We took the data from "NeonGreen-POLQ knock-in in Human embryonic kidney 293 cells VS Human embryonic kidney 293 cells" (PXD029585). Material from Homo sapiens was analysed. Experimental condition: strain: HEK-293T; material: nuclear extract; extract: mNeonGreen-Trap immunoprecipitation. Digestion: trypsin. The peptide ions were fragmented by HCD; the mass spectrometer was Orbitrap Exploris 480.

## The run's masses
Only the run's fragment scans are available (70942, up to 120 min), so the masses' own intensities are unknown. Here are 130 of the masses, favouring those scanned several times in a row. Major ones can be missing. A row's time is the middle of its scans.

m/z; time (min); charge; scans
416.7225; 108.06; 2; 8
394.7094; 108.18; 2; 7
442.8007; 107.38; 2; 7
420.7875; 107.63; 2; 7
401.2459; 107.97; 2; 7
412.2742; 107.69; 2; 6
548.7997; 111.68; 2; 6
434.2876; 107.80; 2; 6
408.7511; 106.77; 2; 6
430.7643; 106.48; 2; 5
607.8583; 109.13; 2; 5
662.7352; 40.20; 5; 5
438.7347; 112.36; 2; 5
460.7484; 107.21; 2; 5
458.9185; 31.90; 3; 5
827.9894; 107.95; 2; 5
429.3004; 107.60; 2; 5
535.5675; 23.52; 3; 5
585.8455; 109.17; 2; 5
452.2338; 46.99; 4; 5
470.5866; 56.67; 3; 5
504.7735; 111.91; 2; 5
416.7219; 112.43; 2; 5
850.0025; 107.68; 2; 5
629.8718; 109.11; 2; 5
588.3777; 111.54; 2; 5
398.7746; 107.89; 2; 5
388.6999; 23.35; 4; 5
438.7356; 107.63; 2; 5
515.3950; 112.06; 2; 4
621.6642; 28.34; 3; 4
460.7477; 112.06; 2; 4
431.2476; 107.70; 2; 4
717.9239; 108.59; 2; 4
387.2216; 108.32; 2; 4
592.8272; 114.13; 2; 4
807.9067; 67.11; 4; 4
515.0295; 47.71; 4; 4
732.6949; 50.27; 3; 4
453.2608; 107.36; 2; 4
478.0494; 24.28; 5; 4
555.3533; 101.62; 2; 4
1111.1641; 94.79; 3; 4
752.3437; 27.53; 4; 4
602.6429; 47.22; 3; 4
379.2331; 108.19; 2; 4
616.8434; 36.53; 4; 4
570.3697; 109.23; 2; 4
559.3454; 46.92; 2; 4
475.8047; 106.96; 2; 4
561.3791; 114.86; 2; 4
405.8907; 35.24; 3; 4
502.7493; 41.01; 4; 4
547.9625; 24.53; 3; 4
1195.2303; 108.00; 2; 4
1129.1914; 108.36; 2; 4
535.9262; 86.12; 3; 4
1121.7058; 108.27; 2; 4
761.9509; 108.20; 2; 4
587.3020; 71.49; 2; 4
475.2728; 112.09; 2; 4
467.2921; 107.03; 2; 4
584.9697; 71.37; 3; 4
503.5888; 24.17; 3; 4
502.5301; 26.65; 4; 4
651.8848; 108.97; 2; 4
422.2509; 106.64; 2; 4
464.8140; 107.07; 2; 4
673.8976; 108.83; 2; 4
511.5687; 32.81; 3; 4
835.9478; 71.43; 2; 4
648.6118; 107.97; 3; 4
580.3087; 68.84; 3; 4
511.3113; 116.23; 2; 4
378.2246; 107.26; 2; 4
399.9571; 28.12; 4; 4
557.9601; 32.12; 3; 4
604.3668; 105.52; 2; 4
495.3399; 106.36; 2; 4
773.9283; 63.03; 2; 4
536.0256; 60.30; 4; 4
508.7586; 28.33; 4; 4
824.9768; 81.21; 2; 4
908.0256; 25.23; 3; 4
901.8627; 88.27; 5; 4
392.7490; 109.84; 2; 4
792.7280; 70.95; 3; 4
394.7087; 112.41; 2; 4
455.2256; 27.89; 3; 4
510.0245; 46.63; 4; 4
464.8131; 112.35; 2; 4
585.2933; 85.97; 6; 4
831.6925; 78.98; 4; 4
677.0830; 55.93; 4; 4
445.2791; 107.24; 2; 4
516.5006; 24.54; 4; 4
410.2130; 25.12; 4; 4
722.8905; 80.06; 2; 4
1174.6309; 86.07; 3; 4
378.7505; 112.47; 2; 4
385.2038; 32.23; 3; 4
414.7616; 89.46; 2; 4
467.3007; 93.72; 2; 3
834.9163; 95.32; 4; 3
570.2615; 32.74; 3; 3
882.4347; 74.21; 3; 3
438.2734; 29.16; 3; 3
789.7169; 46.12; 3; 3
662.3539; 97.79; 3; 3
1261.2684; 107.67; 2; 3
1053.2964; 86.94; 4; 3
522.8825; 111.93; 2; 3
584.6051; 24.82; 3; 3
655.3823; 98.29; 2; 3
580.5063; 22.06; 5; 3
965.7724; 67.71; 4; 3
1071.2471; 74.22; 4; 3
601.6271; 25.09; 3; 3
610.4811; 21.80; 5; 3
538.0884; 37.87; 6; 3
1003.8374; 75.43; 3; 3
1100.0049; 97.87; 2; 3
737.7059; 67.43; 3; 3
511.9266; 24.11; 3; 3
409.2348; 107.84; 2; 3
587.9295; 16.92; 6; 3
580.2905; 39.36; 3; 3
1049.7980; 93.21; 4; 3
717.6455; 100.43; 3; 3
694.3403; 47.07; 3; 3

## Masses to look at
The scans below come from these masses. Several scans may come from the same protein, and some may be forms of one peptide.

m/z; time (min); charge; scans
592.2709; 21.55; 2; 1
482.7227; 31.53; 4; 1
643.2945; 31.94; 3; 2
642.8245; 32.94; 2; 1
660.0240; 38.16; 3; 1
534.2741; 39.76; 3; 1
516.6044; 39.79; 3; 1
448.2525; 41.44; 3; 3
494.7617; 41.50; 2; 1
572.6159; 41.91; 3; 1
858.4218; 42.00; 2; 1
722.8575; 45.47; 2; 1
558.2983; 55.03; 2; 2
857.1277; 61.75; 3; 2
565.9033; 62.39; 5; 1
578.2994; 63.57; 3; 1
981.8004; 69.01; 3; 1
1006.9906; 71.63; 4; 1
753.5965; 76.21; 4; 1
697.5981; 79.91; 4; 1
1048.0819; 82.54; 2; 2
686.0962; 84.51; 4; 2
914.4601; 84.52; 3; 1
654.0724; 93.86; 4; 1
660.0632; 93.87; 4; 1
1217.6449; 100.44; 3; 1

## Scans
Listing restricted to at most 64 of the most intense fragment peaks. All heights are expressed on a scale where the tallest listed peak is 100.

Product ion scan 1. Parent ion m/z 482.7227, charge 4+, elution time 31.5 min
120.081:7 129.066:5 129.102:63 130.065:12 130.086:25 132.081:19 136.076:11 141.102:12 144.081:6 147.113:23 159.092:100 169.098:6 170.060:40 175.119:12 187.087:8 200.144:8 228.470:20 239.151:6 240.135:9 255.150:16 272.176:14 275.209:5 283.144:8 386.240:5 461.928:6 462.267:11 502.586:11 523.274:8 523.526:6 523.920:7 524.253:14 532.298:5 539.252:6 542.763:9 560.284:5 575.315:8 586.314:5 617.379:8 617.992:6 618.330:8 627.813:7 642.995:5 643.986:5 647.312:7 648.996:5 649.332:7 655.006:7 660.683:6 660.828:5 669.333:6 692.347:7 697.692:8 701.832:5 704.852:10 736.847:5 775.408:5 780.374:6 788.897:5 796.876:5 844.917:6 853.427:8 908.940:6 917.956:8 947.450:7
Matches:
- DGWPAM[Oxidation]GIHGDKSQQER 99%
Protein: Probable ATP-dependent RNA helicase DDX5 (DDX5, P17844)
Peak annotations: imm W at 159.092, y1 at 175.119, y14+++ at 523.920, y9++ at 542.763, y4 at 560.284, y11++ at 627.813, y5 at 647.312, y13-CH4SO++ at 704.852, y13++ at 736.847, y6 at 775.408, b8-CH4SO at 780.374, y8 at 947.450

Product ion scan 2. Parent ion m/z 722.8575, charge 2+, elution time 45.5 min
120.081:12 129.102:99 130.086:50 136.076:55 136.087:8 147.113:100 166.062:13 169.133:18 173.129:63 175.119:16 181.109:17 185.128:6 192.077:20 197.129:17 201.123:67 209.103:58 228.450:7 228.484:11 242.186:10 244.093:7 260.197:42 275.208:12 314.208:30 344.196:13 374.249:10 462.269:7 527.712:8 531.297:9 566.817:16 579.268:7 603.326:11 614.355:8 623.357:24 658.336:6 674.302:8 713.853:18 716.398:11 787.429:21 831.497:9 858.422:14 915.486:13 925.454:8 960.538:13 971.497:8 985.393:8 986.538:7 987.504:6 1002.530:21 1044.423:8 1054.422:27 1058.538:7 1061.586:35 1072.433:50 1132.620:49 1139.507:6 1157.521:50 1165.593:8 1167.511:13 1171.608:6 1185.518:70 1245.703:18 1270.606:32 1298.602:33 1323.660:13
Matches:
- ENYDRGYSSLLK 99%
Protein: Probable ATP-dependent RNA helicase DDX5 (DDX5, P17844)
Peak annotations: y1-H2O at 129.102, y1-NH3 at 130.086, imm Y at 136.076, y1 at 147.113, y2-H2O at 242.186, b2 at 244.093, y2 at 260.197, internal-SLL at 314.208, y8++ at 462.269, b9-H2O++ at 527.712, y11++ at 658.336, p-H2O++ at 713.853, b8 at 985.393, b9-H2O at 1054.422, b9 at 1072.433, a10 at 1157.521, b10-H2O at 1167.511, b10 at 1185.518, a11 at 1270.606, b11 at 1298.602

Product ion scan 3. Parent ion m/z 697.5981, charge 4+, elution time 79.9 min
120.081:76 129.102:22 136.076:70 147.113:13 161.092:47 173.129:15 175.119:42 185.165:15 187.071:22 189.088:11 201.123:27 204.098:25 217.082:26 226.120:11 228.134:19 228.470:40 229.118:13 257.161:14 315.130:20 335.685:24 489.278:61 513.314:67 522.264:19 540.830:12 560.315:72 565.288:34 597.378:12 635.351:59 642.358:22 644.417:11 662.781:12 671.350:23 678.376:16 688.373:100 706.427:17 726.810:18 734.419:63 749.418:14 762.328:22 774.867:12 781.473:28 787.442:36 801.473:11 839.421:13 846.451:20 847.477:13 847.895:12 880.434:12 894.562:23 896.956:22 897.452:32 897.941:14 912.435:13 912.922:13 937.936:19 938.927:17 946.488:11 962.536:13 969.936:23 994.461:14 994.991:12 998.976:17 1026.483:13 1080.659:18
Matches:
- RTTYLVLDEADRMLDM[Oxidation]GFEPQIR picked at isotope +2 95%
Protein: Probable ATP-dependent RNA helicase DDX5 (DDX5, P17844)
Peak annotations: imm F at 120.081, imm Y at 136.076, y1 at 175.119, y4++ at 257.161, y4 at 513.314, b4 at 522.264, b5 at 635.351, y5 at 642.358, a6 at 706.427, b6 at 734.419, b14++ at 839.421, y7 at 846.451, y14++ at 847.895, b15++ at 896.956, b15++ isotope at 897.452, y15++ at 912.435, y16-CH4SO++ at 937.936, b8 at 962.536, y16++ at 969.936, b17++ at 998.976, y17++ at 1026.483

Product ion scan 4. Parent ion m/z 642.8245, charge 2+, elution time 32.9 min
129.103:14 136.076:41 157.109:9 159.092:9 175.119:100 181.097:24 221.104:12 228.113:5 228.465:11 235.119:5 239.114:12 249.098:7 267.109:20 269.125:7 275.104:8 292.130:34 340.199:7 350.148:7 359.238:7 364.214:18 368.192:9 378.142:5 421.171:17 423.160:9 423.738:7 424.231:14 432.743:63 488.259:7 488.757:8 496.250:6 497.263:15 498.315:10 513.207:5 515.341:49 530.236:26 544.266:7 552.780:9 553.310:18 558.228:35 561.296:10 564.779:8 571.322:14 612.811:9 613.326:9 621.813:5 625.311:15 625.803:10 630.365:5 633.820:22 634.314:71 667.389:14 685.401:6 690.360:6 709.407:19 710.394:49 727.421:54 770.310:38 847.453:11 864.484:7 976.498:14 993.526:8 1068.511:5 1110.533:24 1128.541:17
Matches:
- YQEHPDLARR 99%
Protein: Probable ATP-dependent RNA helicase DDX5 (DDX5, P17844)
Peak annotations: imm Y at 136.076, y1-H2O at 157.109, y1 at 175.119, internal-HP at 235.119, internal-EH-CO at 239.114, internal-EH-H2O at 249.098, internal-EH at 267.109, b2-NH3 at 275.104, b2 at 292.130, internal-HPD at 350.148, y6++ at 364.214, b3 at 421.171, y7-H2O++ at 423.738, y7-NH3++ at 424.231, y7++ at 432.743, y8-H2O++ at 488.259, y8-NH3++ at 488.757, y8++ at 497.263, y4-NH3 at 498.315, y4 at 515.341, a4 at 530.236, y9-NH3++ at 552.780, internal-PDLAR at 553.310, b4 at 558.228, y9++ at 561.296, y5 at 630.365, p-H2O++ at 633.820, p-NH3++ at 634.314, y6-H2O at 709.407, y6-NH3 at 710.394, y6 at 727.421, b6 at 770.310, y7-NH3 at 847.453, y7 at 864.484, y8-NH3 at 976.498, y8 at 993.526, b9 at 1110.533

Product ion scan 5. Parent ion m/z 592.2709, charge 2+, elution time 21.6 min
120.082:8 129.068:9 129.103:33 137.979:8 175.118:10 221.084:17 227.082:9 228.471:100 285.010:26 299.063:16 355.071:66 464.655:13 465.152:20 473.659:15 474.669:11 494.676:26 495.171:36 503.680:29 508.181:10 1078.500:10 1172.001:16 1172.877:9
Matches: not identified

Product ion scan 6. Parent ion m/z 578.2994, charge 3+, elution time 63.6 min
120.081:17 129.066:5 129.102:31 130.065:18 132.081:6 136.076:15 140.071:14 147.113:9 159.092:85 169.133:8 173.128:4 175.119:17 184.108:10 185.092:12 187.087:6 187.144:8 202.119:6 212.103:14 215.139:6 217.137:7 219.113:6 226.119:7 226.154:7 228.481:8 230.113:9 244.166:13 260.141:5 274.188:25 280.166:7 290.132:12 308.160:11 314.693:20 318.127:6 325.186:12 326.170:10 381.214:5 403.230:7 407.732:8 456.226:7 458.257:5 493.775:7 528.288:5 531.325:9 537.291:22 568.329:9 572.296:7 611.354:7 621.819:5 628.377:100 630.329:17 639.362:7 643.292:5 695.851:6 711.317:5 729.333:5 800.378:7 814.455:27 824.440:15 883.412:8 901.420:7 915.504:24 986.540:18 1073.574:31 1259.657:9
Matches:
- QTLMWSATWPKEVR 99%
Protein: Probable ATP-dependent RNA helicase DDX5 (DDX5, P17844) (or a close relative)
Peak annotations: imm W at 159.092, y1 at 175.119, internal-TL-CO at 187.144, y3++ at 202.119, b2-H2O at 212.103, internal-TL at 215.139, internal-PK at 226.154, b2 at 230.113, y2 at 274.188, internal-MW-CO at 290.132, y5++ at 314.693, internal-MW at 318.127, b3-H2O at 325.186, b3-NH3 at 326.170, y3 at 403.230, y6++ at 407.732, b4-H2O at 456.226, y7++ at 458.257, y8++ at 493.775, y9-H2O++ at 528.288, y4 at 531.325, y9++ at 537.291, p-H2O+++ at 572.296, y5-NH3 at 611.354, y10-NH3++ at 621.819, y5 at 628.377, y10++ at 630.329, b5-NH3 at 643.292, y11++ at 695.851, b6-H2O at 729.333, b7-H2O at 800.378, y6 at 814.455, b8-H2O at 901.420, y7 at 915.504, y8 at 986.540, y9 at 1073.574, y10 at 1259.657

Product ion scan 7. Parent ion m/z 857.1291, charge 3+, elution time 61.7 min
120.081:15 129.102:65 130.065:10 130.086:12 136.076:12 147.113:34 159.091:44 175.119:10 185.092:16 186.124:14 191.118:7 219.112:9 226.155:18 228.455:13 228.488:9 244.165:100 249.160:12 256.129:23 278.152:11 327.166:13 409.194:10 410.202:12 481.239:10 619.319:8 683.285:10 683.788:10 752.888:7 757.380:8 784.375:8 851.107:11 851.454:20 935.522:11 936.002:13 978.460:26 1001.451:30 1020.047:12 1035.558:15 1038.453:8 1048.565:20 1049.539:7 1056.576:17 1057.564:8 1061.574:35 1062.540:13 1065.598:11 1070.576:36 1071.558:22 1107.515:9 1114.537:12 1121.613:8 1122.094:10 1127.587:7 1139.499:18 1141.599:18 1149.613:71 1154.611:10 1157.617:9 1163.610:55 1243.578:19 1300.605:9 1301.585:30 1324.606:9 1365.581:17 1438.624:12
Matches:
- KIVDQIRPDRQTLMWSATWPK 90%
Protein: Probable ATP-dependent RNA helicase DDX5 (DDX5, P17844) (or a close relative)
Peak annotations: y1-H2O at 129.102, y1-NH3 at 130.086, y1 at 147.113, imm W at 159.091, y2-H2O at 226.155, y2 at 244.165, y12++ at 752.888, p-NH3+++ at 851.454, b17++ at 1020.047, b9-NH3 at 1048.565, y17++ at 1057.564, b18-H2O++ at 1061.574, b9 at 1065.598, b18++ at 1070.576, b19-H2O++ at 1154.611, b19++ at 1163.610

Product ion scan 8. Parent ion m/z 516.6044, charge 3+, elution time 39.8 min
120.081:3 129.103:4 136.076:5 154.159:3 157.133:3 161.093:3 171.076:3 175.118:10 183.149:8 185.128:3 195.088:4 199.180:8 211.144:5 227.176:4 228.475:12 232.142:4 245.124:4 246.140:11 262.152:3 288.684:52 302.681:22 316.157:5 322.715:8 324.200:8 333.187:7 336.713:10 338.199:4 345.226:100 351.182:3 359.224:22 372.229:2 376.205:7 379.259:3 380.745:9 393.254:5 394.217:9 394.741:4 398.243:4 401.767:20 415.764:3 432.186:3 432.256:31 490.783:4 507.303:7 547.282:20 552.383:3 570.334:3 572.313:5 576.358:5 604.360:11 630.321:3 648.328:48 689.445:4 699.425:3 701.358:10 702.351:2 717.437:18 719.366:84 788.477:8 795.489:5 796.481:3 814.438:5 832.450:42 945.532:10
Matches:
- STCIYGGAPKGPQIR 90%
Protein: Probable ATP-dependent RNA helicase DDX5 (DDX5, P17844) (or a close relative)
Peak annotations: imm Y at 136.076, a2 at 161.093, b2-H2O at 171.076, y1 at 175.118, y7++ at 398.243, y10++ at 490.783, y5 at 570.334, y11++ at 572.313
Probably mixed in: HGKAPILIATDVASR (3+), giving b2 at 195.088, y2 at 262.152, y3 at 333.187, b4 at 394.217, y4 at 432.256, y5 at 547.282, y6 at 648.328, b7 at 717.437, y7 at 719.366, y8 at 832.450, y9 at 945.532

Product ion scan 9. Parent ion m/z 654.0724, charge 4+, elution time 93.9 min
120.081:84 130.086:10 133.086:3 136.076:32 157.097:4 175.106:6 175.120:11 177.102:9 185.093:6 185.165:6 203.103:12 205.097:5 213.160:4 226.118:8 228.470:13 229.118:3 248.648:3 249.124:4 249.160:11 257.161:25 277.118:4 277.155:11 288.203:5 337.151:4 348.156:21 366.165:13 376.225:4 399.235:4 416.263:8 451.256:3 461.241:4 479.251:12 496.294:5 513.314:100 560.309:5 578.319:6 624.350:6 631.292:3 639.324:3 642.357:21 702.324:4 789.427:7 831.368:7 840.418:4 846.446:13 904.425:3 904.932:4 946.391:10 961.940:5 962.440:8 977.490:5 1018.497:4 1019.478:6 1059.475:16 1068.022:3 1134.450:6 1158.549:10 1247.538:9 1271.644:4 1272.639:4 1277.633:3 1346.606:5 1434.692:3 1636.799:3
Matches:
- TTYLVLDEADRMLDMGFEPQIR 99%
Protein: Probable ATP-dependent RNA helicase DDX5 (DDX5, P17844)
Peak annotations: imm F at 120.081, imm Y at 136.076, a2 at 175.106, y1 at 175.120, internal-GF-CO at 177.102, b2-H2O at 185.093, internal-LV-CO at 185.165, b2 at 203.103, internal-GF at 205.097, internal-LV at 213.160, internal-PQ at 226.118, internal-LD at 229.118, y4-NH3++ at 248.648, internal-FE-CO at 249.124, internal-YL-CO at 249.160, y4++ at 257.161, internal-FE at 277.118, internal-YL at 277.155, y2 at 288.203, b3-H2O at 348.156, b3 at 366.165, internal-YLV at 376.225, y3-NH3 at 399.235, y3 at 416.263, a4 at 451.256, b4-H2O at 461.241, b4 at 479.251, y4-NH3 at 496.294, y4 at 513.314, b5-H2O at 560.309, b5 at 578.319, y5-H2O at 624.350, b11++ at 639.324, y5 at 642.357, y6 at 789.427, y7 at 846.446, y15++ at 904.425, y15++ isotope at 904.932, y16++ at 961.940, y16++ isotope at 962.440, y8 at 977.490, y18++ at 1068.022, b11 at 1277.633, b14 at 1636.799

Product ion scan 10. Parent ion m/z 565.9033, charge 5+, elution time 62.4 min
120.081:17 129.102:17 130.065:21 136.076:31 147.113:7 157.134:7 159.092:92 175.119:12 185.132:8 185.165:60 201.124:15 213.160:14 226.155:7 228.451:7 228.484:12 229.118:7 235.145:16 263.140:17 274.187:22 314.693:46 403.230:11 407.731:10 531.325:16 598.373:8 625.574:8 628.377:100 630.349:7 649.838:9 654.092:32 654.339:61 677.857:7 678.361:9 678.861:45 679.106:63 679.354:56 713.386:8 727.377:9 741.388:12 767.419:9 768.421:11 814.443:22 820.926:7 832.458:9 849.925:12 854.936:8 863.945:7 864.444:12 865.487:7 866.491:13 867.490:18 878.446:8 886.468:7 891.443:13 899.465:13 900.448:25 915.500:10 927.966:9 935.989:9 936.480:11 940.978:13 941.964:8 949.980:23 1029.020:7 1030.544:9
Relative to scan 6, this peptide measures about 1092.60 Da heavier. The peaks in common include that scan's y1, y2, y3, y4, y5, y5++, y6++ and y7.
Matches:
- IVDQIRPDRQTLMWSATWPKEVR 90%
Protein: Probable ATP-dependent RNA helicase DDX5 (DDX5, P17844) (or a close relative)
Peak annotations: imm W at 159.092, y1 at 175.119, a2 at 185.165, b2 at 213.160, y2 at 274.187, y5++ at 314.693, y3 at 403.230, y6++ at 407.731, y4 at 531.325, y5 at 628.377, y7 at 915.500, y15-H2O++ at 935.989, y15-NH3++ at 936.480

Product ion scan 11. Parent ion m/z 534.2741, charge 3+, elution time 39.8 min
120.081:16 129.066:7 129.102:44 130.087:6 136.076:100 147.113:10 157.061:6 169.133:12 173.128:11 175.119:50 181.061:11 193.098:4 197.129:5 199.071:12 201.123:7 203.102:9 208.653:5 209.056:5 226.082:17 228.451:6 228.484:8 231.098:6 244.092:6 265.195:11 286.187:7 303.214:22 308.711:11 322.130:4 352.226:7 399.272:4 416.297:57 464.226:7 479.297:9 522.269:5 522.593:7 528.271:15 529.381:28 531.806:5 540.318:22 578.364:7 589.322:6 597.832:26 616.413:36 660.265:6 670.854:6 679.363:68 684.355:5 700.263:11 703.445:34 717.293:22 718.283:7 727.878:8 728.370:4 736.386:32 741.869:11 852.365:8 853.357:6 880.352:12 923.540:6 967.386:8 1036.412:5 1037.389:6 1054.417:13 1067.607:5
Against scan 2, this peptide measures about 156.10 Da heavier. Recurring here: scan 2's b2. Shifted by that mass, divided by the ion's charge: that scan's y1 to 303.214 (y2 here), y2 to 416.297 (y3 here), y8++ to 540.318 (y9++ here), y11++ to 736.386 (y12++ here).
Matches:
- ENYDRGYSSLLKR 99%
Protein: Probable ATP-dependent RNA helicase DDX5 (DDX5, P17844)
Peak annotations: imm Y at 136.076, internal-SL-CO at 173.128, y1 at 175.119, internal-SL at 201.123, y3++ at 208.653, b2-H2O at 226.082, b2 at 244.092, y4++ at 265.195, y2-NH3 at 286.187, y2 at 303.214, y5++ at 308.711, y6++ at 352.226, y3-NH3 at 399.272, y3 at 416.297, internal-RGYS at 464.226, p-H2O+++ at 528.271, y4 at 529.381, y9-NH3++ at 531.806, y9++ at 540.318, y10-NH3++ at 589.322, y10++ at 597.832, y5 at 616.413, y11-NH3++ at 670.854, y11++ at 679.363, y6 at 703.445, b6-H2O at 717.293, b6-NH3 at 718.283, y12-NH3++ at 727.878, y12++ at 736.386, b7-H2O at 880.352, b8-H2O at 967.386, b9-H2O at 1054.417

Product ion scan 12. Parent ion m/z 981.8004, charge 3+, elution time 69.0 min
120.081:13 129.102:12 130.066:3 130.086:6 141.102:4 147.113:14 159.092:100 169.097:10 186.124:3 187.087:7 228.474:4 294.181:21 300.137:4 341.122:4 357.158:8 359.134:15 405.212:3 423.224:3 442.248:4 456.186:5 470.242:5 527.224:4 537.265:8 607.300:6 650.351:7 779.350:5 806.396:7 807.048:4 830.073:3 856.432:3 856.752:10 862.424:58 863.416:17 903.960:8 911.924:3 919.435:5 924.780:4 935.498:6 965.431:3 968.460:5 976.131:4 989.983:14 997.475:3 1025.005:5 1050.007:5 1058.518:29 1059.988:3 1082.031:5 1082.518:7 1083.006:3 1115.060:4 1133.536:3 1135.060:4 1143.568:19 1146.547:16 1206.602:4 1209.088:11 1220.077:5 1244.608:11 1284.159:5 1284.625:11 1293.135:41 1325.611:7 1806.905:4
Matches:
- DGWPAMGIHGDKSQQERDWVLNEFK 99%
Protein: Probable ATP-dependent RNA helicase DDX5 (DDX5, P17844)
Peak annotations: imm F at 120.081, y1-H2O at 129.102, y1-NH3 at 130.086, internal-PA-CO at 141.102, y1 at 147.113, imm W at 159.092, internal-PA at 169.097, y2 at 294.181, internal-PAM at 300.137, b3-H2O at 341.122, internal-PAMG at 357.158, b3 at 359.134, y3-H2O at 405.212, y3 at 423.224, b4 at 456.186, internal-PAMGI at 470.242, b5 at 527.224, y4 at 537.265, internal-PAMGIH at 607.300, y5 at 650.351, y22+++ at 862.424, y14++ at 903.960, y7 at 935.498, b9 at 965.431, p-NH3+++ at 976.131, y16++ at 989.983, y17-NH3++ at 1050.007, y17++ at 1058.518, y18++ at 1115.060, y19-NH3++ at 1135.060, y19++ at 1143.568, y20++ at 1209.088, y21++ at 1244.608, y22-NH3++ at 1284.625, y22++ at 1293.135, b23++ at 1325.611, y14 at 1806.905

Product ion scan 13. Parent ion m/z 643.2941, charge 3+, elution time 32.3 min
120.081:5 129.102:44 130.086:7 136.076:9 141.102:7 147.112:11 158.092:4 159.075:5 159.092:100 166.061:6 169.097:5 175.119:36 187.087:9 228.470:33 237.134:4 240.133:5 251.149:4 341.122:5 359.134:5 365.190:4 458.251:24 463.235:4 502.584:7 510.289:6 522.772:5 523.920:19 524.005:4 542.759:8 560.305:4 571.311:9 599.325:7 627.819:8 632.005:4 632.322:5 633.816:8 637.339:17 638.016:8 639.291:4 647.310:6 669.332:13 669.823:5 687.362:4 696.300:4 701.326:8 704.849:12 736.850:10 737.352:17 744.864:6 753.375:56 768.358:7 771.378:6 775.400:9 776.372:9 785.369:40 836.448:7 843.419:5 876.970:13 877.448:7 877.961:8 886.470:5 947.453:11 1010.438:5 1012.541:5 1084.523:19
Same neutral mass as scan 1, in a different charge state. Shared peaks include that scan's y1, y5, y6, y8, y9++, y11++, y13++ and y14+++.
Matches:
- DGWPAM[Oxidation]GIHGDKSQQER 99%
Protein: Probable ATP-dependent RNA helicase DDX5 (DDX5, P17844)
Peak annotations: y1-NH3 at 158.092, imm W at 159.092, y1 at 175.119, b3-H2O at 341.122, b3 at 359.134, internal-GIHG at 365.190, y14+++ at 523.920, y9++ at 542.759, y11++ at 627.819, y5 at 647.310, y12-CH4SO++ at 669.332, y12++ at 701.326, y13-CH4SO++ at 704.849, y13++ at 736.850, y13++ isotope at 737.352, y14-CH4SO++ at 753.375, y6 at 775.400, y14-H2O++ at 776.372, y14++ at 785.369, y8 at 947.453, y9 at 1084.523

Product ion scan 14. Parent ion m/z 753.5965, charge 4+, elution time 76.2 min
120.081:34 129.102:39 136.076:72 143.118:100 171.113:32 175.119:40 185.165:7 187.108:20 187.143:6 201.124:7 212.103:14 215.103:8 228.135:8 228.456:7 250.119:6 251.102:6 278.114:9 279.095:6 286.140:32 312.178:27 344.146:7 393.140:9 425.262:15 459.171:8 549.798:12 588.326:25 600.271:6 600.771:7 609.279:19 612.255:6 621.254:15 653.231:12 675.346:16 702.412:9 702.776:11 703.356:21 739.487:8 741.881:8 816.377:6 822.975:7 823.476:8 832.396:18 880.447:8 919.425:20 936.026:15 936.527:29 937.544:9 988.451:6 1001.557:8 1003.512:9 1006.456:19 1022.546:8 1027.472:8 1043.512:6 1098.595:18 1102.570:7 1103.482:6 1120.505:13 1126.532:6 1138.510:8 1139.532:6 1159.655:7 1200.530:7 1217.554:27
Matches:
- GLDVEDVKFVINYDYPNSSEDYIHR with an aluminium ion in place of three protons (+23.958 Da); the site is not settled 90%
Protein: Probable ATP-dependent RNA helicase DDX5 (DDX5, P17844)
Peak annotations: imm F at 120.081, imm Y at 136.076, a2 at 143.118, b2 at 171.113, y1 at 175.119, internal-DV-CO at 187.108, internal-PN at 212.103, internal-DV at 215.103, internal-IN at 228.135, internal-NY-CO at 250.119, internal-YD-CO at 251.102, internal-NY at 278.114, internal-YD at 279.095, b3 at 286.140, y2 at 312.178, internal-NYD at 393.140, y3 at 425.262, y4 at 588.326, y10-H2O++ at 600.271, y10-NH3++ at 600.771, y10++ at 609.279, b6 at 653.231, y5 at 703.356, b14++ at 816.377, y6 at 832.396, y7 at 919.425, y8-H2O at 988.451, y8 at 1006.456, b9 at 1027.472, y9-NH3 at 1103.482, y9 at 1120.505, b10 at 1126.532, y10-NH3 at 1200.530, y10 at 1217.554

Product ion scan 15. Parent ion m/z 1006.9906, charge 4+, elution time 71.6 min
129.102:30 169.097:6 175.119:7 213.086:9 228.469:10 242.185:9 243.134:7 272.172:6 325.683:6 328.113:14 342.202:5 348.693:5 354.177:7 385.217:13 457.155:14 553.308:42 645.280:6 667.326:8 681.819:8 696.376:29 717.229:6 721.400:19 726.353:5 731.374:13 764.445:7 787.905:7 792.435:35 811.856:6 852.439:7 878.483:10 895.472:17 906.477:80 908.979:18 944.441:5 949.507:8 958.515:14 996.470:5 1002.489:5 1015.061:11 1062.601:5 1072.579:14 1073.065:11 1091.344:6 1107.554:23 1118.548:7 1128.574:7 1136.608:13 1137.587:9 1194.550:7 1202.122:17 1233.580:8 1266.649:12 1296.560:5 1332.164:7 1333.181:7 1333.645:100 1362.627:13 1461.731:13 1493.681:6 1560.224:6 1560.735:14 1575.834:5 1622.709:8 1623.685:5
Matches:
- RVEPAPAANPDDEMEMQDLVIELKPEPDAQPQQAPR 99%
Protein: Zinc finger protein 296 (ZNF296, Q8WUU4)
Peak annotations: internal-PA at 169.097, y1 at 175.119, internal-PD at 213.086, internal-LK at 242.185, internal-IE at 243.134, y2 at 272.172, b6++ at 325.683, internal-PDD at 328.113, internal-VIE at 342.202, y6++ at 348.693, internal-QPQ at 354.177, b3 at 385.217, internal-PDDE at 457.155, b5 at 553.308, y12++ at 667.326, b13++ at 681.819, y6 at 696.376, b7 at 721.400, y13++ at 731.374, a8 at 764.445, y14++ at 787.905, b8 at 792.435, b15++ at 811.856, y15++ at 852.439, a9 at 878.483, y8 at 895.472, b9 at 906.477, y16++ at 908.979, y17-H2O++ at 949.507, y17++ at 958.515, p-H2O++++ at 1002.489, y18++ at 1015.061, y19++ at 1072.579, y10 at 1107.554, b11 at 1118.548, y20++ at 1136.608, y21++ at 1202.122, b12 at 1233.580, y22++ at 1266.649, y23++ at 1332.164, y12 at 1333.645, b13 at 1362.627, y13 at 1461.731, b14 at 1493.681, y27++ at 1560.224, y27++ isotope at 1560.735, b15 at 1622.709

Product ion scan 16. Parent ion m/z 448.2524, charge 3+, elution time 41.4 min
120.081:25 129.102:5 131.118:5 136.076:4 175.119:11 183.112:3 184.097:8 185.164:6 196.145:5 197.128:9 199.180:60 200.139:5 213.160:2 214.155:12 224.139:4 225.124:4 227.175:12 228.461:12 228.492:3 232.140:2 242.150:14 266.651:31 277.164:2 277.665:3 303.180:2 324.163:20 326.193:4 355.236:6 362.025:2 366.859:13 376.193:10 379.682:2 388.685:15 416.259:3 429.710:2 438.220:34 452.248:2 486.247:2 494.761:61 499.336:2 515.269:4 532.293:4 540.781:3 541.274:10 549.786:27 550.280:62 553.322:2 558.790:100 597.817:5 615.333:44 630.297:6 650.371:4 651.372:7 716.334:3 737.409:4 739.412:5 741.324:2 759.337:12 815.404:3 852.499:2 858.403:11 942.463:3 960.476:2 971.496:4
Matches:
- LLQLVEDRGSGR 99%
Protein: Probable ATP-dependent RNA helicase DDX5 (DDX5, P17844)
Peak annotations: y1 at 175.119, internal-LV-CO at 185.164, a2 at 199.180, internal-LV at 213.160, internal-LQ-CO at 214.155, b2 at 227.175, y2 at 232.140, internal-LQ at 242.150, y5++ at 266.651, y6++ at 324.163, b3 at 355.236, y4 at 376.193, y7-H2O++ at 379.682, y7++ at 388.685, y8-NH3++ at 429.710, y8++ at 438.220, y9-NH3++ at 486.247, y9++ at 494.761, y5-NH3 at 515.269, y5 at 532.293, y10-H2O++ at 549.786, y10-NH3++ at 550.280, y10++ at 558.790, y11++ at 615.333, y6-NH3 at 630.297, y7-NH3 at 759.337, y8-NH3 at 858.403, y9-NH3 at 971.496

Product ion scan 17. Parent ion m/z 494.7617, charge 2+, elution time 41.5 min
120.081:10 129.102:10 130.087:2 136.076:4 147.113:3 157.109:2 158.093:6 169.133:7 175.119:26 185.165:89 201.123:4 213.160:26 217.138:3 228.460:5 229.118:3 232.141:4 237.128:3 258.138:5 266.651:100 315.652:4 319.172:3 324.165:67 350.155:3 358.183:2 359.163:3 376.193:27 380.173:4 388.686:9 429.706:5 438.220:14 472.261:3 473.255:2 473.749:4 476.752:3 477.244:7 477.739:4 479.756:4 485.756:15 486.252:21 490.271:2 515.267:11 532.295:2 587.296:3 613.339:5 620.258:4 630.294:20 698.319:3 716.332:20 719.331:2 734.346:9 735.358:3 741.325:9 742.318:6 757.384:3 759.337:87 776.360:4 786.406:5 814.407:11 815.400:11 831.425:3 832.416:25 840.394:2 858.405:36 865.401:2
Compared with scan 16, this peptide measures about 354.23 Da lighter. The peaks in common include that scan's y1, y2, y4, y5, y5++, y6++, y7++ and y8++.
Matches:
- LVEDRGSGR 99%
Protein: Probable ATP-dependent RNA helicase DDX5 (DDX5, P17844)
Peak annotations: y1-H2O at 157.109, y1-NH3 at 158.093, y1 at 175.119, a2 at 185.165, internal-VE-CO at 201.123, b2 at 213.160, internal-VE at 229.118, y2 at 232.141, y5-NH3++ at 258.138, y5++ at 266.651, y6-NH3++ at 315.652, y3 at 319.172, y6++ at 324.165, y4-H2O at 358.183, y4 at 376.193, y7-NH3++ at 380.173, y7++ at 388.686, y8-NH3++ at 429.706, y8++ at 438.220, p-H2O++ at 485.756, p-NH3++ at 486.252, y5-NH3 at 515.267, y5 at 532.295, y6-NH3 at 630.294, b7 at 757.384, y7-NH3 at 759.337, y7 at 776.360, a8 at 786.406, b8 at 814.407, y8-NH3 at 858.405

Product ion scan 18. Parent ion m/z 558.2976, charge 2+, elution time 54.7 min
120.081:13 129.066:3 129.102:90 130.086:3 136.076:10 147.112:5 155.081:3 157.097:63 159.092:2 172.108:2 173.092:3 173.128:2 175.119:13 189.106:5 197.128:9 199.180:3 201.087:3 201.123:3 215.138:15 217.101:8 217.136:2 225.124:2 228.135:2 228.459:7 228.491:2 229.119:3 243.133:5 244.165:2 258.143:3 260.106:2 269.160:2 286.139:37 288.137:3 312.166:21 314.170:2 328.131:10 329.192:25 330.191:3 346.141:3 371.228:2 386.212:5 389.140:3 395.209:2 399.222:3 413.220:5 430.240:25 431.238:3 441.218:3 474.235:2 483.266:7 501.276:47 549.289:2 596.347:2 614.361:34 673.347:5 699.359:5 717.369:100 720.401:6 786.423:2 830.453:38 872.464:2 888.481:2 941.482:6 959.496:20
Matches:
- GVEICIATPGR 99%
Protein: Probable ATP-dependent RNA helicase DDX5 (DDX5, P17844) (or a close relative)
Peak annotations: a2 at 129.102, internal-PG at 155.081, b2 at 157.097, internal-AT at 173.092, y1 at 175.119, internal-IC-CO at 189.106, internal-VE-CO at 201.123, internal-EI-CO at 215.138, internal-IC at 217.101, internal-EI-H2O at 225.124, internal-VE at 229.119, internal-EI at 243.133, a3 at 258.143, b3 at 286.139, internal-CIA at 288.137, y3-NH3 at 312.166, internal-EIC-H2O at 328.131, y3 at 329.192, internal-EIC at 346.141, a4 at 371.228, b4 at 399.222, y4 at 430.240, y5-H2O at 483.266, y5 at 501.276, p-H2O++ at 549.289, y6-H2O at 596.347, y6 at 614.361, y7-H2O at 699.359, y7 at 717.369, y8 at 830.453, b10 at 941.482, y9 at 959.496

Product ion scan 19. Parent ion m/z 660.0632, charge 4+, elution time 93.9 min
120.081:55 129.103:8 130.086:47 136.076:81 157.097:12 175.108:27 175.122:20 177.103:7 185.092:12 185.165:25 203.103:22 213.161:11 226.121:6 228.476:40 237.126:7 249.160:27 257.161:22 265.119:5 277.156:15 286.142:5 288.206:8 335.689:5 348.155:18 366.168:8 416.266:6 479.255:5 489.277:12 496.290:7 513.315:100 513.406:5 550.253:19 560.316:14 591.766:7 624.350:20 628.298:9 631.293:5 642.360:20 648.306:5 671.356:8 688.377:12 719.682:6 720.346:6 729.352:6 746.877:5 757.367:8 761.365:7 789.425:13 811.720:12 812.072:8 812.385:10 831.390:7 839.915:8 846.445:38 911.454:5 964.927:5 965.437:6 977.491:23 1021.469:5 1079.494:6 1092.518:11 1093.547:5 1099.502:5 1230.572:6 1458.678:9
Compared with scan 9, this peptide measures about 23.96 Da heavier. The peaks in common include that scan's y2, y3, y4, y4++, y5, y6, y7 and y8.
Matches:
- TTYLVLDEADRMLDMGFEPQIR + an aluminium ion in place of three protons (+23.958 Da) (site open) 90%
Protein: Probable ATP-dependent RNA helicase DDX5 (DDX5, P17844)
Peak annotations: imm F at 120.081, imm Y at 136.076, a2 at 175.108, y1 at 175.122, b2-H2O at 185.092, internal-LV-CO at 185.165, b2 at 203.103, internal-LV at 213.161, internal-PQ at 226.121, internal-TY-CO at 237.126, internal-YL-CO at 249.160, y4++ at 257.161, internal-TY at 265.119, internal-YL at 277.156, y2 at 288.206, b3-H2O at 348.155, b3 at 366.168, y3 at 416.266, b4 at 479.255, y4-NH3 at 496.290, y4 at 513.315, b5-H2O at 560.316, y5-H2O at 624.350, y5 at 642.360, y18+++ at 720.346, y12++ at 746.877, y6 at 789.425, y20+++ at 812.385, y14-NH3++ at 831.390, y14++ at 839.915, y7 at 846.445, y16-H2O++ at 964.927, y16-H2O++ isotope at 965.437, y8 at 977.491, y17-H2O++ at 1021.469, y9 at 1092.518

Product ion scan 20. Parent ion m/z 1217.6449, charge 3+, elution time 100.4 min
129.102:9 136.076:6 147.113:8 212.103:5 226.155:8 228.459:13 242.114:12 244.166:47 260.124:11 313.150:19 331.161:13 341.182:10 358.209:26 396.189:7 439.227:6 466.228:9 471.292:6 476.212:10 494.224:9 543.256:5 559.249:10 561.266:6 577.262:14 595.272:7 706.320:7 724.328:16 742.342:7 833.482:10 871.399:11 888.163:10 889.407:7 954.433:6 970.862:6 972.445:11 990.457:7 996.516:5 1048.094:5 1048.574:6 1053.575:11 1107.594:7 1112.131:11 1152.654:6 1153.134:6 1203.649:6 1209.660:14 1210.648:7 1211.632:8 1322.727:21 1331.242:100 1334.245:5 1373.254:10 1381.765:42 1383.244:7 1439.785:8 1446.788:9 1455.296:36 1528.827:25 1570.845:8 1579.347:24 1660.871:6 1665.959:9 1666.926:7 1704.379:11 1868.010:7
Matches:
- TGTAYTFFTPNNIKQVSDLISVLREANQAINPK 99%
Protein: Probable ATP-dependent RNA helicase DDX5 (DDX5, P17844)
Peak annotations: y1-H2O at 129.102, imm Y at 136.076, y1 at 147.113, internal-PN at 212.103, y2-H2O at 226.155, b3-H2O at 242.114, y2 at 244.166, b3 at 260.124, b4-H2O at 313.150, b4 at 331.161, y3-NH3 at 341.182, y3 at 358.209, internal-TFF at 396.189, internal-PNNI at 439.227, a5 at 466.228, y4 at 471.292, b5-H2O at 476.212, b5 at 494.224, b6-H2O at 577.262, b6 at 595.272, b7-H2O at 724.328, b7 at 742.342, y15++ at 833.482, b8-H2O at 871.399, b8 at 889.407, b9-H2O at 972.445, b9 at 990.457, y20++ at 1112.131, p-H2O+++ at 1211.632, y24-NH3++ at 1322.727, y24++ at 1331.242, y25-NH3++ at 1373.254, y25++ at 1381.765, y13 at 1439.785, y26-NH3++ at 1446.788, y26++ at 1455.296, y27++ at 1528.827, y28-NH3++ at 1570.845, y28++ at 1579.347, y29++ at 1660.871, y15 at 1665.959, b31++ at 1704.379, y17 at 1868.010

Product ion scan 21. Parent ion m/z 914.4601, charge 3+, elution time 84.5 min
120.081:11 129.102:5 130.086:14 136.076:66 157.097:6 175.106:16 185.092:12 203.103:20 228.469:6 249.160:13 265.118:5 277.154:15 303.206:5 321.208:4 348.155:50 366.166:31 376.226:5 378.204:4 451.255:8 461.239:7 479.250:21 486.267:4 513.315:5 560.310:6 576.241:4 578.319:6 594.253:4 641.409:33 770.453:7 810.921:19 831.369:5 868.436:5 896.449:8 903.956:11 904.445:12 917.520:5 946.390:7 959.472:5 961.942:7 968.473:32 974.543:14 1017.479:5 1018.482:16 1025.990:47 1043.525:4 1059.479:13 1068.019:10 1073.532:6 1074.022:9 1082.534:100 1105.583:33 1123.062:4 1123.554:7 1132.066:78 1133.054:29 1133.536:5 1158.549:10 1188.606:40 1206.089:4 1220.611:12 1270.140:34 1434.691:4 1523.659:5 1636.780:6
Relative to scan 9, the neutral mass is about 128.10 Da heavier. The peaks in common include that scan's b2, b3, b4, b5 and b14. Shifted by that mass, divided by the ion's charge: scan 9's y4 to 641.409 (y5 here), y4++ to 321.208 (y5++ here), y5 to 770.453 (y6 here), y6 to 917.520 (y7 here), y7 to 974.543 (y8 here).
Matches:
- TTYLVLDEADRMLDMGFEPQIRK 99%
Protein: Probable ATP-dependent RNA helicase DDX5 (DDX5, P17844)
Peak annotations: imm F at 120.081, y1-H2O at 129.102, y1-NH3 at 130.086, imm Y at 136.076, a2 at 175.106, b2-H2O at 185.092, b2 at 203.103, internal-YL-CO at 249.160, internal-TY at 265.118, internal-YL at 277.154, y5++ at 321.208, b3-H2O at 348.155, b3 at 366.166, internal-YLV at 376.226, internal-TYL at 378.204, a4 at 451.255, b4-H2O at 461.239, b4 at 479.250, b5-H2O at 560.310, b5 at 578.319, y5 at 641.409, y6 at 770.453, y13++ at 810.921, y14++ at 868.436, y15++ at 903.956, y7 at 917.520, y16-H2O++ at 959.472, y16++ at 968.473, y8 at 974.543, y17-NH3++ at 1017.479, y17++ at 1025.990, y18-H2O++ at 1073.532, y18-NH3++ at 1074.022, y18++ at 1082.534, y9 at 1105.583, y19-H2O++ at 1123.062, y19-NH3++ at 1123.554, y19++ at 1132.066, y20++ at 1188.606, y10 at 1220.611, y21++ at 1270.140, b14 at 1636.780

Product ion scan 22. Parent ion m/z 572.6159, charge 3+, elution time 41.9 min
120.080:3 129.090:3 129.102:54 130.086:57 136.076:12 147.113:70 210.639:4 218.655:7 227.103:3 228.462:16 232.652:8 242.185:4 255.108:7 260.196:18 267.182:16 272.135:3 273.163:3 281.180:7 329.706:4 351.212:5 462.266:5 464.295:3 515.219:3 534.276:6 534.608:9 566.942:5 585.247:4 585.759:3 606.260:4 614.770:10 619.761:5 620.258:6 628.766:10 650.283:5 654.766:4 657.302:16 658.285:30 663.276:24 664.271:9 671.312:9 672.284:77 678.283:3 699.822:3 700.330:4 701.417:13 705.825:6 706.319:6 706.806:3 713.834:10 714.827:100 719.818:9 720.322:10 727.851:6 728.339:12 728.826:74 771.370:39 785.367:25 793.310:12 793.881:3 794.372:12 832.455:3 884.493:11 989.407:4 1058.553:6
Compared with scan 2, the neutral mass is about 271.13 Da heavier. Shared peaks include scan 2's y1, y2 and y8++. Shifted by that mass: that scan's b2 to 515.219 (b4 here).
Matches:
- DRENYDRGYSSLLK 99%
Protein: Probable ATP-dependent RNA helicase DDX5 (DDX5, P17844)
Peak annotations: y1-H2O at 129.102, y1-NH3 at 130.086, imm Y at 136.076, y1 at 147.113, y2-H2O at 242.185, b2-NH3 at 255.108, y2 at 260.196, b2 at 272.135, y8++ at 462.266, b4 at 515.219, y13+++ at 534.276, y13+++ isotope at 534.608, p-NH3+++ at 566.942, b9++ at 585.247, b10-H2O++ at 619.761, b10-NH3++ at 620.258, b10++ at 628.766, b11-H2O++ at 663.276, b11++ at 672.284, b5 at 678.283, b12-H2O++ at 719.818, b12-H2O++ isotope at 720.322, b12++ at 728.826, b13++ at 785.367, b6 at 793.310, b8-NH3 at 989.407
Probably mixed in: LPRPPPPEMPESLKK (3+), giving b4 at 464.295, y6 at 701.417, y7 at 832.455, b8 at 884.493, y9 at 1058.553

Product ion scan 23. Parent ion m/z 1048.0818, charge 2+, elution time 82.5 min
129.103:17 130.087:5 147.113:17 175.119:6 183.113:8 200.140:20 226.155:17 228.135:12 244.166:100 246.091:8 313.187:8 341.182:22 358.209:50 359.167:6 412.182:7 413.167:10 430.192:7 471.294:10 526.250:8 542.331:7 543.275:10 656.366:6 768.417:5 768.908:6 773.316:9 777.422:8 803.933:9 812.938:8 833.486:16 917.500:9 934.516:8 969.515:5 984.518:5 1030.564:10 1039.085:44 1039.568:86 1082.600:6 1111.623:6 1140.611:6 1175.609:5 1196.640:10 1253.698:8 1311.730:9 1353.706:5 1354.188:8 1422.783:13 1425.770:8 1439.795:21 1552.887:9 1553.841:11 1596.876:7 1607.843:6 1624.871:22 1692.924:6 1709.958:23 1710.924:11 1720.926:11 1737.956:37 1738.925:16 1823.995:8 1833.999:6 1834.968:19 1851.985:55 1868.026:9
Against scan 20, this peptide measures about 1555.76 Da lighter. Shared peaks include scan 20's y1, y2, y3, y4, y13, y15++ and y17.
Matches:
- QVSDLISVLREANQAINPK 99%
Protein: Probable ATP-dependent RNA helicase DDX5 (DDX5, P17844)
Peak annotations: y1-H2O at 129.103, y1-NH3 at 130.087, y1 at 147.113, a2 at 200.140, y2-H2O at 226.155, b2 at 228.135, y2 at 244.166, internal-QAI at 313.187, y3-NH3 at 341.182, y3 at 358.209, b4-H2O at 412.182, b4-NH3 at 413.167, b4 at 430.192, y4 at 471.294, b5-NH3 at 526.250, y5 at 542.331, b5 at 543.275, b6 at 656.366, b14-H2O++ at 768.417, b14-NH3++ at 768.908, b14++ at 777.422, b15-H2O++ at 803.933, b15++ at 812.938, y15++ at 833.486, b17-H2O++ at 917.500, y17++ at 934.516, y9 at 984.518, p-H2O++ at 1039.085, p-NH3++ at 1039.568, y10 at 1140.611, y11 at 1253.698, b12 at 1311.730, y13-NH3 at 1422.783, b13 at 1425.770, y13 at 1439.795, y14 at 1552.887, b14 at 1553.841, a15 at 1596.876, b15-NH3 at 1607.843, b15 at 1624.871, a16 at 1709.958, b16-NH3 at 1720.926, b16 at 1737.956, a17 at 1823.995, b17-H2O at 1833.999, b17-NH3 at 1834.968, b17 at 1851.985, y17 at 1868.026

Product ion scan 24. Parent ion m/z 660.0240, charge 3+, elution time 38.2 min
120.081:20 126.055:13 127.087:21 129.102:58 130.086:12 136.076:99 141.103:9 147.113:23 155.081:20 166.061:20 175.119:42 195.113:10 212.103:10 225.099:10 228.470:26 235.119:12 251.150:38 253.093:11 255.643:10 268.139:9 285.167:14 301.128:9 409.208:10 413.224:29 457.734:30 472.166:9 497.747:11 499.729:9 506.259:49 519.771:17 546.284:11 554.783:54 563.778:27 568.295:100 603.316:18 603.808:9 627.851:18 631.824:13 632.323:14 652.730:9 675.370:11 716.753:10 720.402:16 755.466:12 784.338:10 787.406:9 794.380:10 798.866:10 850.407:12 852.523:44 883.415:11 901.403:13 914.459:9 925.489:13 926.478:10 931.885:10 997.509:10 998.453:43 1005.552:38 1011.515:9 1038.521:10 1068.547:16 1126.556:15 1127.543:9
Matches:
- KPAQSRLDDDPPPSTLLK 90%
Protein: Small ribosomal subunit protein uS15m (MRPS15, P82914)
Peak annotations: y1-H2O at 129.102, y1-NH3 at 130.086, y1 at 147.113, b9-NH3++ at 497.747, b9++ at 506.259, b10-H2O++ at 554.783, b10++ at 563.778, y7 at 755.466, b15-H2O++ at 794.380, y8 at 852.523, y17++ at 925.489, b9 at 1011.515, b10 at 1126.556

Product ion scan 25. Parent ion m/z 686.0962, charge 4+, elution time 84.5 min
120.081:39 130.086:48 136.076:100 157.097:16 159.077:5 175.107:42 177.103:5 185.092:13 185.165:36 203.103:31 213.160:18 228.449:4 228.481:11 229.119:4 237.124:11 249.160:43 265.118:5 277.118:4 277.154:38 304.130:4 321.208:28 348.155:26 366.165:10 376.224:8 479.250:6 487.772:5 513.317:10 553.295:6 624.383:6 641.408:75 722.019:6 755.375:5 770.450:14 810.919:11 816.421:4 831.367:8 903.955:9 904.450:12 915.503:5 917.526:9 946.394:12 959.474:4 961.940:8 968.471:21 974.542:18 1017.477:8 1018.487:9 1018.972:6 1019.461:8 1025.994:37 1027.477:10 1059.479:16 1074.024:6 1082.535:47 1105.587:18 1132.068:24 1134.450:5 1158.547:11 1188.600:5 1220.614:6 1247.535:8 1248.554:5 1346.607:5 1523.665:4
The same neutral mass as scan 21, in a different charge state and at about the same time. Shared peaks include that scan's y10, y13++, y15++, y16++, y17++, y18++, y19++ and y20++.
Matches:
- TTYLVLDEADRMLDMGFEPQIRK 99%
Protein: Probable ATP-dependent RNA helicase DDX5 (DDX5, P17844)
Peak annotations: imm F at 120.081, y1-NH3 at 130.086, imm Y at 136.076, a2 at 175.107, b2-H2O at 185.092, internal-LV-CO at 185.165, b2 at 203.103, internal-LV at 213.160, internal-LD at 229.119, internal-TY-CO at 237.124, internal-YL-CO at 249.160, internal-TY at 265.118, internal-FE at 277.118, internal-YL at 277.154, y5++ at 321.208, b3-H2O at 348.155, b3 at 366.165, internal-YLV at 376.224, b4 at 479.250, y8++ at 487.772, y9++ at 553.295, y5-NH3 at 624.383, y5 at 641.408, y18+++ at 722.019, y6 at 770.450, y13++ at 810.919, y15++ at 903.955, y15++ isotope at 904.450, y7 at 917.526, y16-H2O++ at 959.474, y16++ at 968.471, y8 at 974.542, y17-NH3++ at 1017.477, y17++ at 1025.994, y18-NH3++ at 1074.024, y18++ at 1082.535, y9 at 1105.587, y19++ at 1132.068, y20++ at 1188.600, y10 at 1220.614

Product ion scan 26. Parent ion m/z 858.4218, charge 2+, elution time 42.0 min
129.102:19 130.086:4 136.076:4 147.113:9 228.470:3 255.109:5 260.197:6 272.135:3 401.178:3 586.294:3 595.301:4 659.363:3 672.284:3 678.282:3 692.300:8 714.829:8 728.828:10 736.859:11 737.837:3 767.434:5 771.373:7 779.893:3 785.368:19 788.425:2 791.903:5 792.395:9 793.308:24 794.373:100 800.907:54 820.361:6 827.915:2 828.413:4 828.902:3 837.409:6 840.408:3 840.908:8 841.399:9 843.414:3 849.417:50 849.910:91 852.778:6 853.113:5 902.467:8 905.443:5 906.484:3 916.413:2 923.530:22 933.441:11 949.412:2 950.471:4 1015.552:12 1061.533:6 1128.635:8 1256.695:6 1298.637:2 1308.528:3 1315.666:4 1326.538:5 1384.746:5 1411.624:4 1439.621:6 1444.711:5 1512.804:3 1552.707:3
The same neutral mass as scan 22, in a different charge state and at about the same time. The peaks in common include that scan's b2, b5, b6, b11++, b12++, b13++, y1 and y2.
Matches:
- DRENYDRGYSSLLK 99%
Protein: Probable ATP-dependent RNA helicase DDX5 (DDX5, P17844)
Peak annotations: y1-H2O at 129.102, y1-NH3 at 130.086, imm Y at 136.076, y1 at 147.113, b2-NH3 at 255.109, y2 at 260.197, b2 at 272.135, b3 at 401.178, b11++ at 672.284, b5 at 678.282, b12++ at 728.828, y7 at 767.434, b13++ at 785.368, y13-H2O++ at 791.903, y13-NH3++ at 792.395, b6 at 793.308, y13++ at 800.907, p-H2O++ at 849.417, p-NH3++ at 849.910, y8 at 923.530, b7 at 949.412, y11-NH3 at 1298.637, y11 at 1315.666, b11-NH3 at 1326.538, b12-NH3 at 1439.621, y12 at 1444.711, b13-NH3 at 1552.707

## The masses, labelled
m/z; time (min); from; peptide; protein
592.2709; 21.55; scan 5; unknown; -
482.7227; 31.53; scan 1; DGWPAM[Oxidation]GIHGDKSQQER; DDX5
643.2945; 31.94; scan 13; DGWPAM[Oxidation]GIHGDKSQQER; DDX5
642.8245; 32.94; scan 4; YQEHPDLARR; DDX5
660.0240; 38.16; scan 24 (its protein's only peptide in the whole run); KPAQSRLDDDPPPSTLLK; MRPS15 (rests on one peptide)
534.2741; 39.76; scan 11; ENYDRGYSSLLKR; DDX5
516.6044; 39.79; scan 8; STCIYGGAPKGPQIR; DDX5 (or a close relative)
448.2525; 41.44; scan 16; LLQLVEDRGSGR; DDX5
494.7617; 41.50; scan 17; LVEDRGSGR; DDX5
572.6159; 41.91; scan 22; DRENYDRGYSSLLK; DDX5
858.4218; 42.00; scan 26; DRENYDRGYSSLLK; DDX5
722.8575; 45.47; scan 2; ENYDRGYSSLLK; DDX5
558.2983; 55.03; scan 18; GVEICIATPGR; DDX5 (or a close relative)
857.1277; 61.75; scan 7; KIVDQIRPDRQTLMWSATWPK; DDX5 (or a close relative)
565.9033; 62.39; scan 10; IVDQIRPDRQTLMWSATWPKEVR; DDX5 (or a close relative)
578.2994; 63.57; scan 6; QTLMWSATWPKEVR; DDX5 (or a close relative)
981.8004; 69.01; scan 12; DGWPAMGIHGDKSQQERDWVLNEFK; DDX5
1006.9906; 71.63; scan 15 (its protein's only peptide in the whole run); RVEPAPAANPDDEMEMQDLVIELKPEPDAQPQQAPR; ZNF296 (rests on one peptide)
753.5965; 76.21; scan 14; GLDVEDVKFVINYDYPNSSEDYIHR + an aluminium ion in place of three protons (+23.958 Da) (site open); DDX5
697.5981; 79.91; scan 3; RTTYLVLDEADRMLDM[Oxidation]GFEPQIR picked at isotope +2; DDX5
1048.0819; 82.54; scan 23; QVSDLISVLREANQAINPK; DDX5
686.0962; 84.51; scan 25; TTYLVLDEADRMLDMGFEPQIRK; DDX5
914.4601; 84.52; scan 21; TTYLVLDEADRMLDMGFEPQIRK; DDX5
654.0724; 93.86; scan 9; TTYLVLDEADRMLDMGFEPQIR; DDX5
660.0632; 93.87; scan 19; TTYLVLDEADRMLDMGFEPQIR, carrying an aluminium ion in place of three protons (+23.958 Da) at an undetermined site; DDX5
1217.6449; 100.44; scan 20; TGTAYTFFTPNNIKQVSDLISVLREANQAINPK; DDX5

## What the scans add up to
- Scans 1, 2, 3, 4, 6, 7, 8, 9, 10, 11, 12, 13, 14, 16, 17, 18, 19, 20, 21, 22, 23, 25 and 26: 19 peptides of Probable ATP-dependent RNA helicase DDX5 (DDX5, P17844). These scans cover residues 59-68, 198-212, 217-227, 241-287, 364-388, 404-428, 438-482 and 510-524 of its 614 residues. 5 of the peptides could also come from a close relative.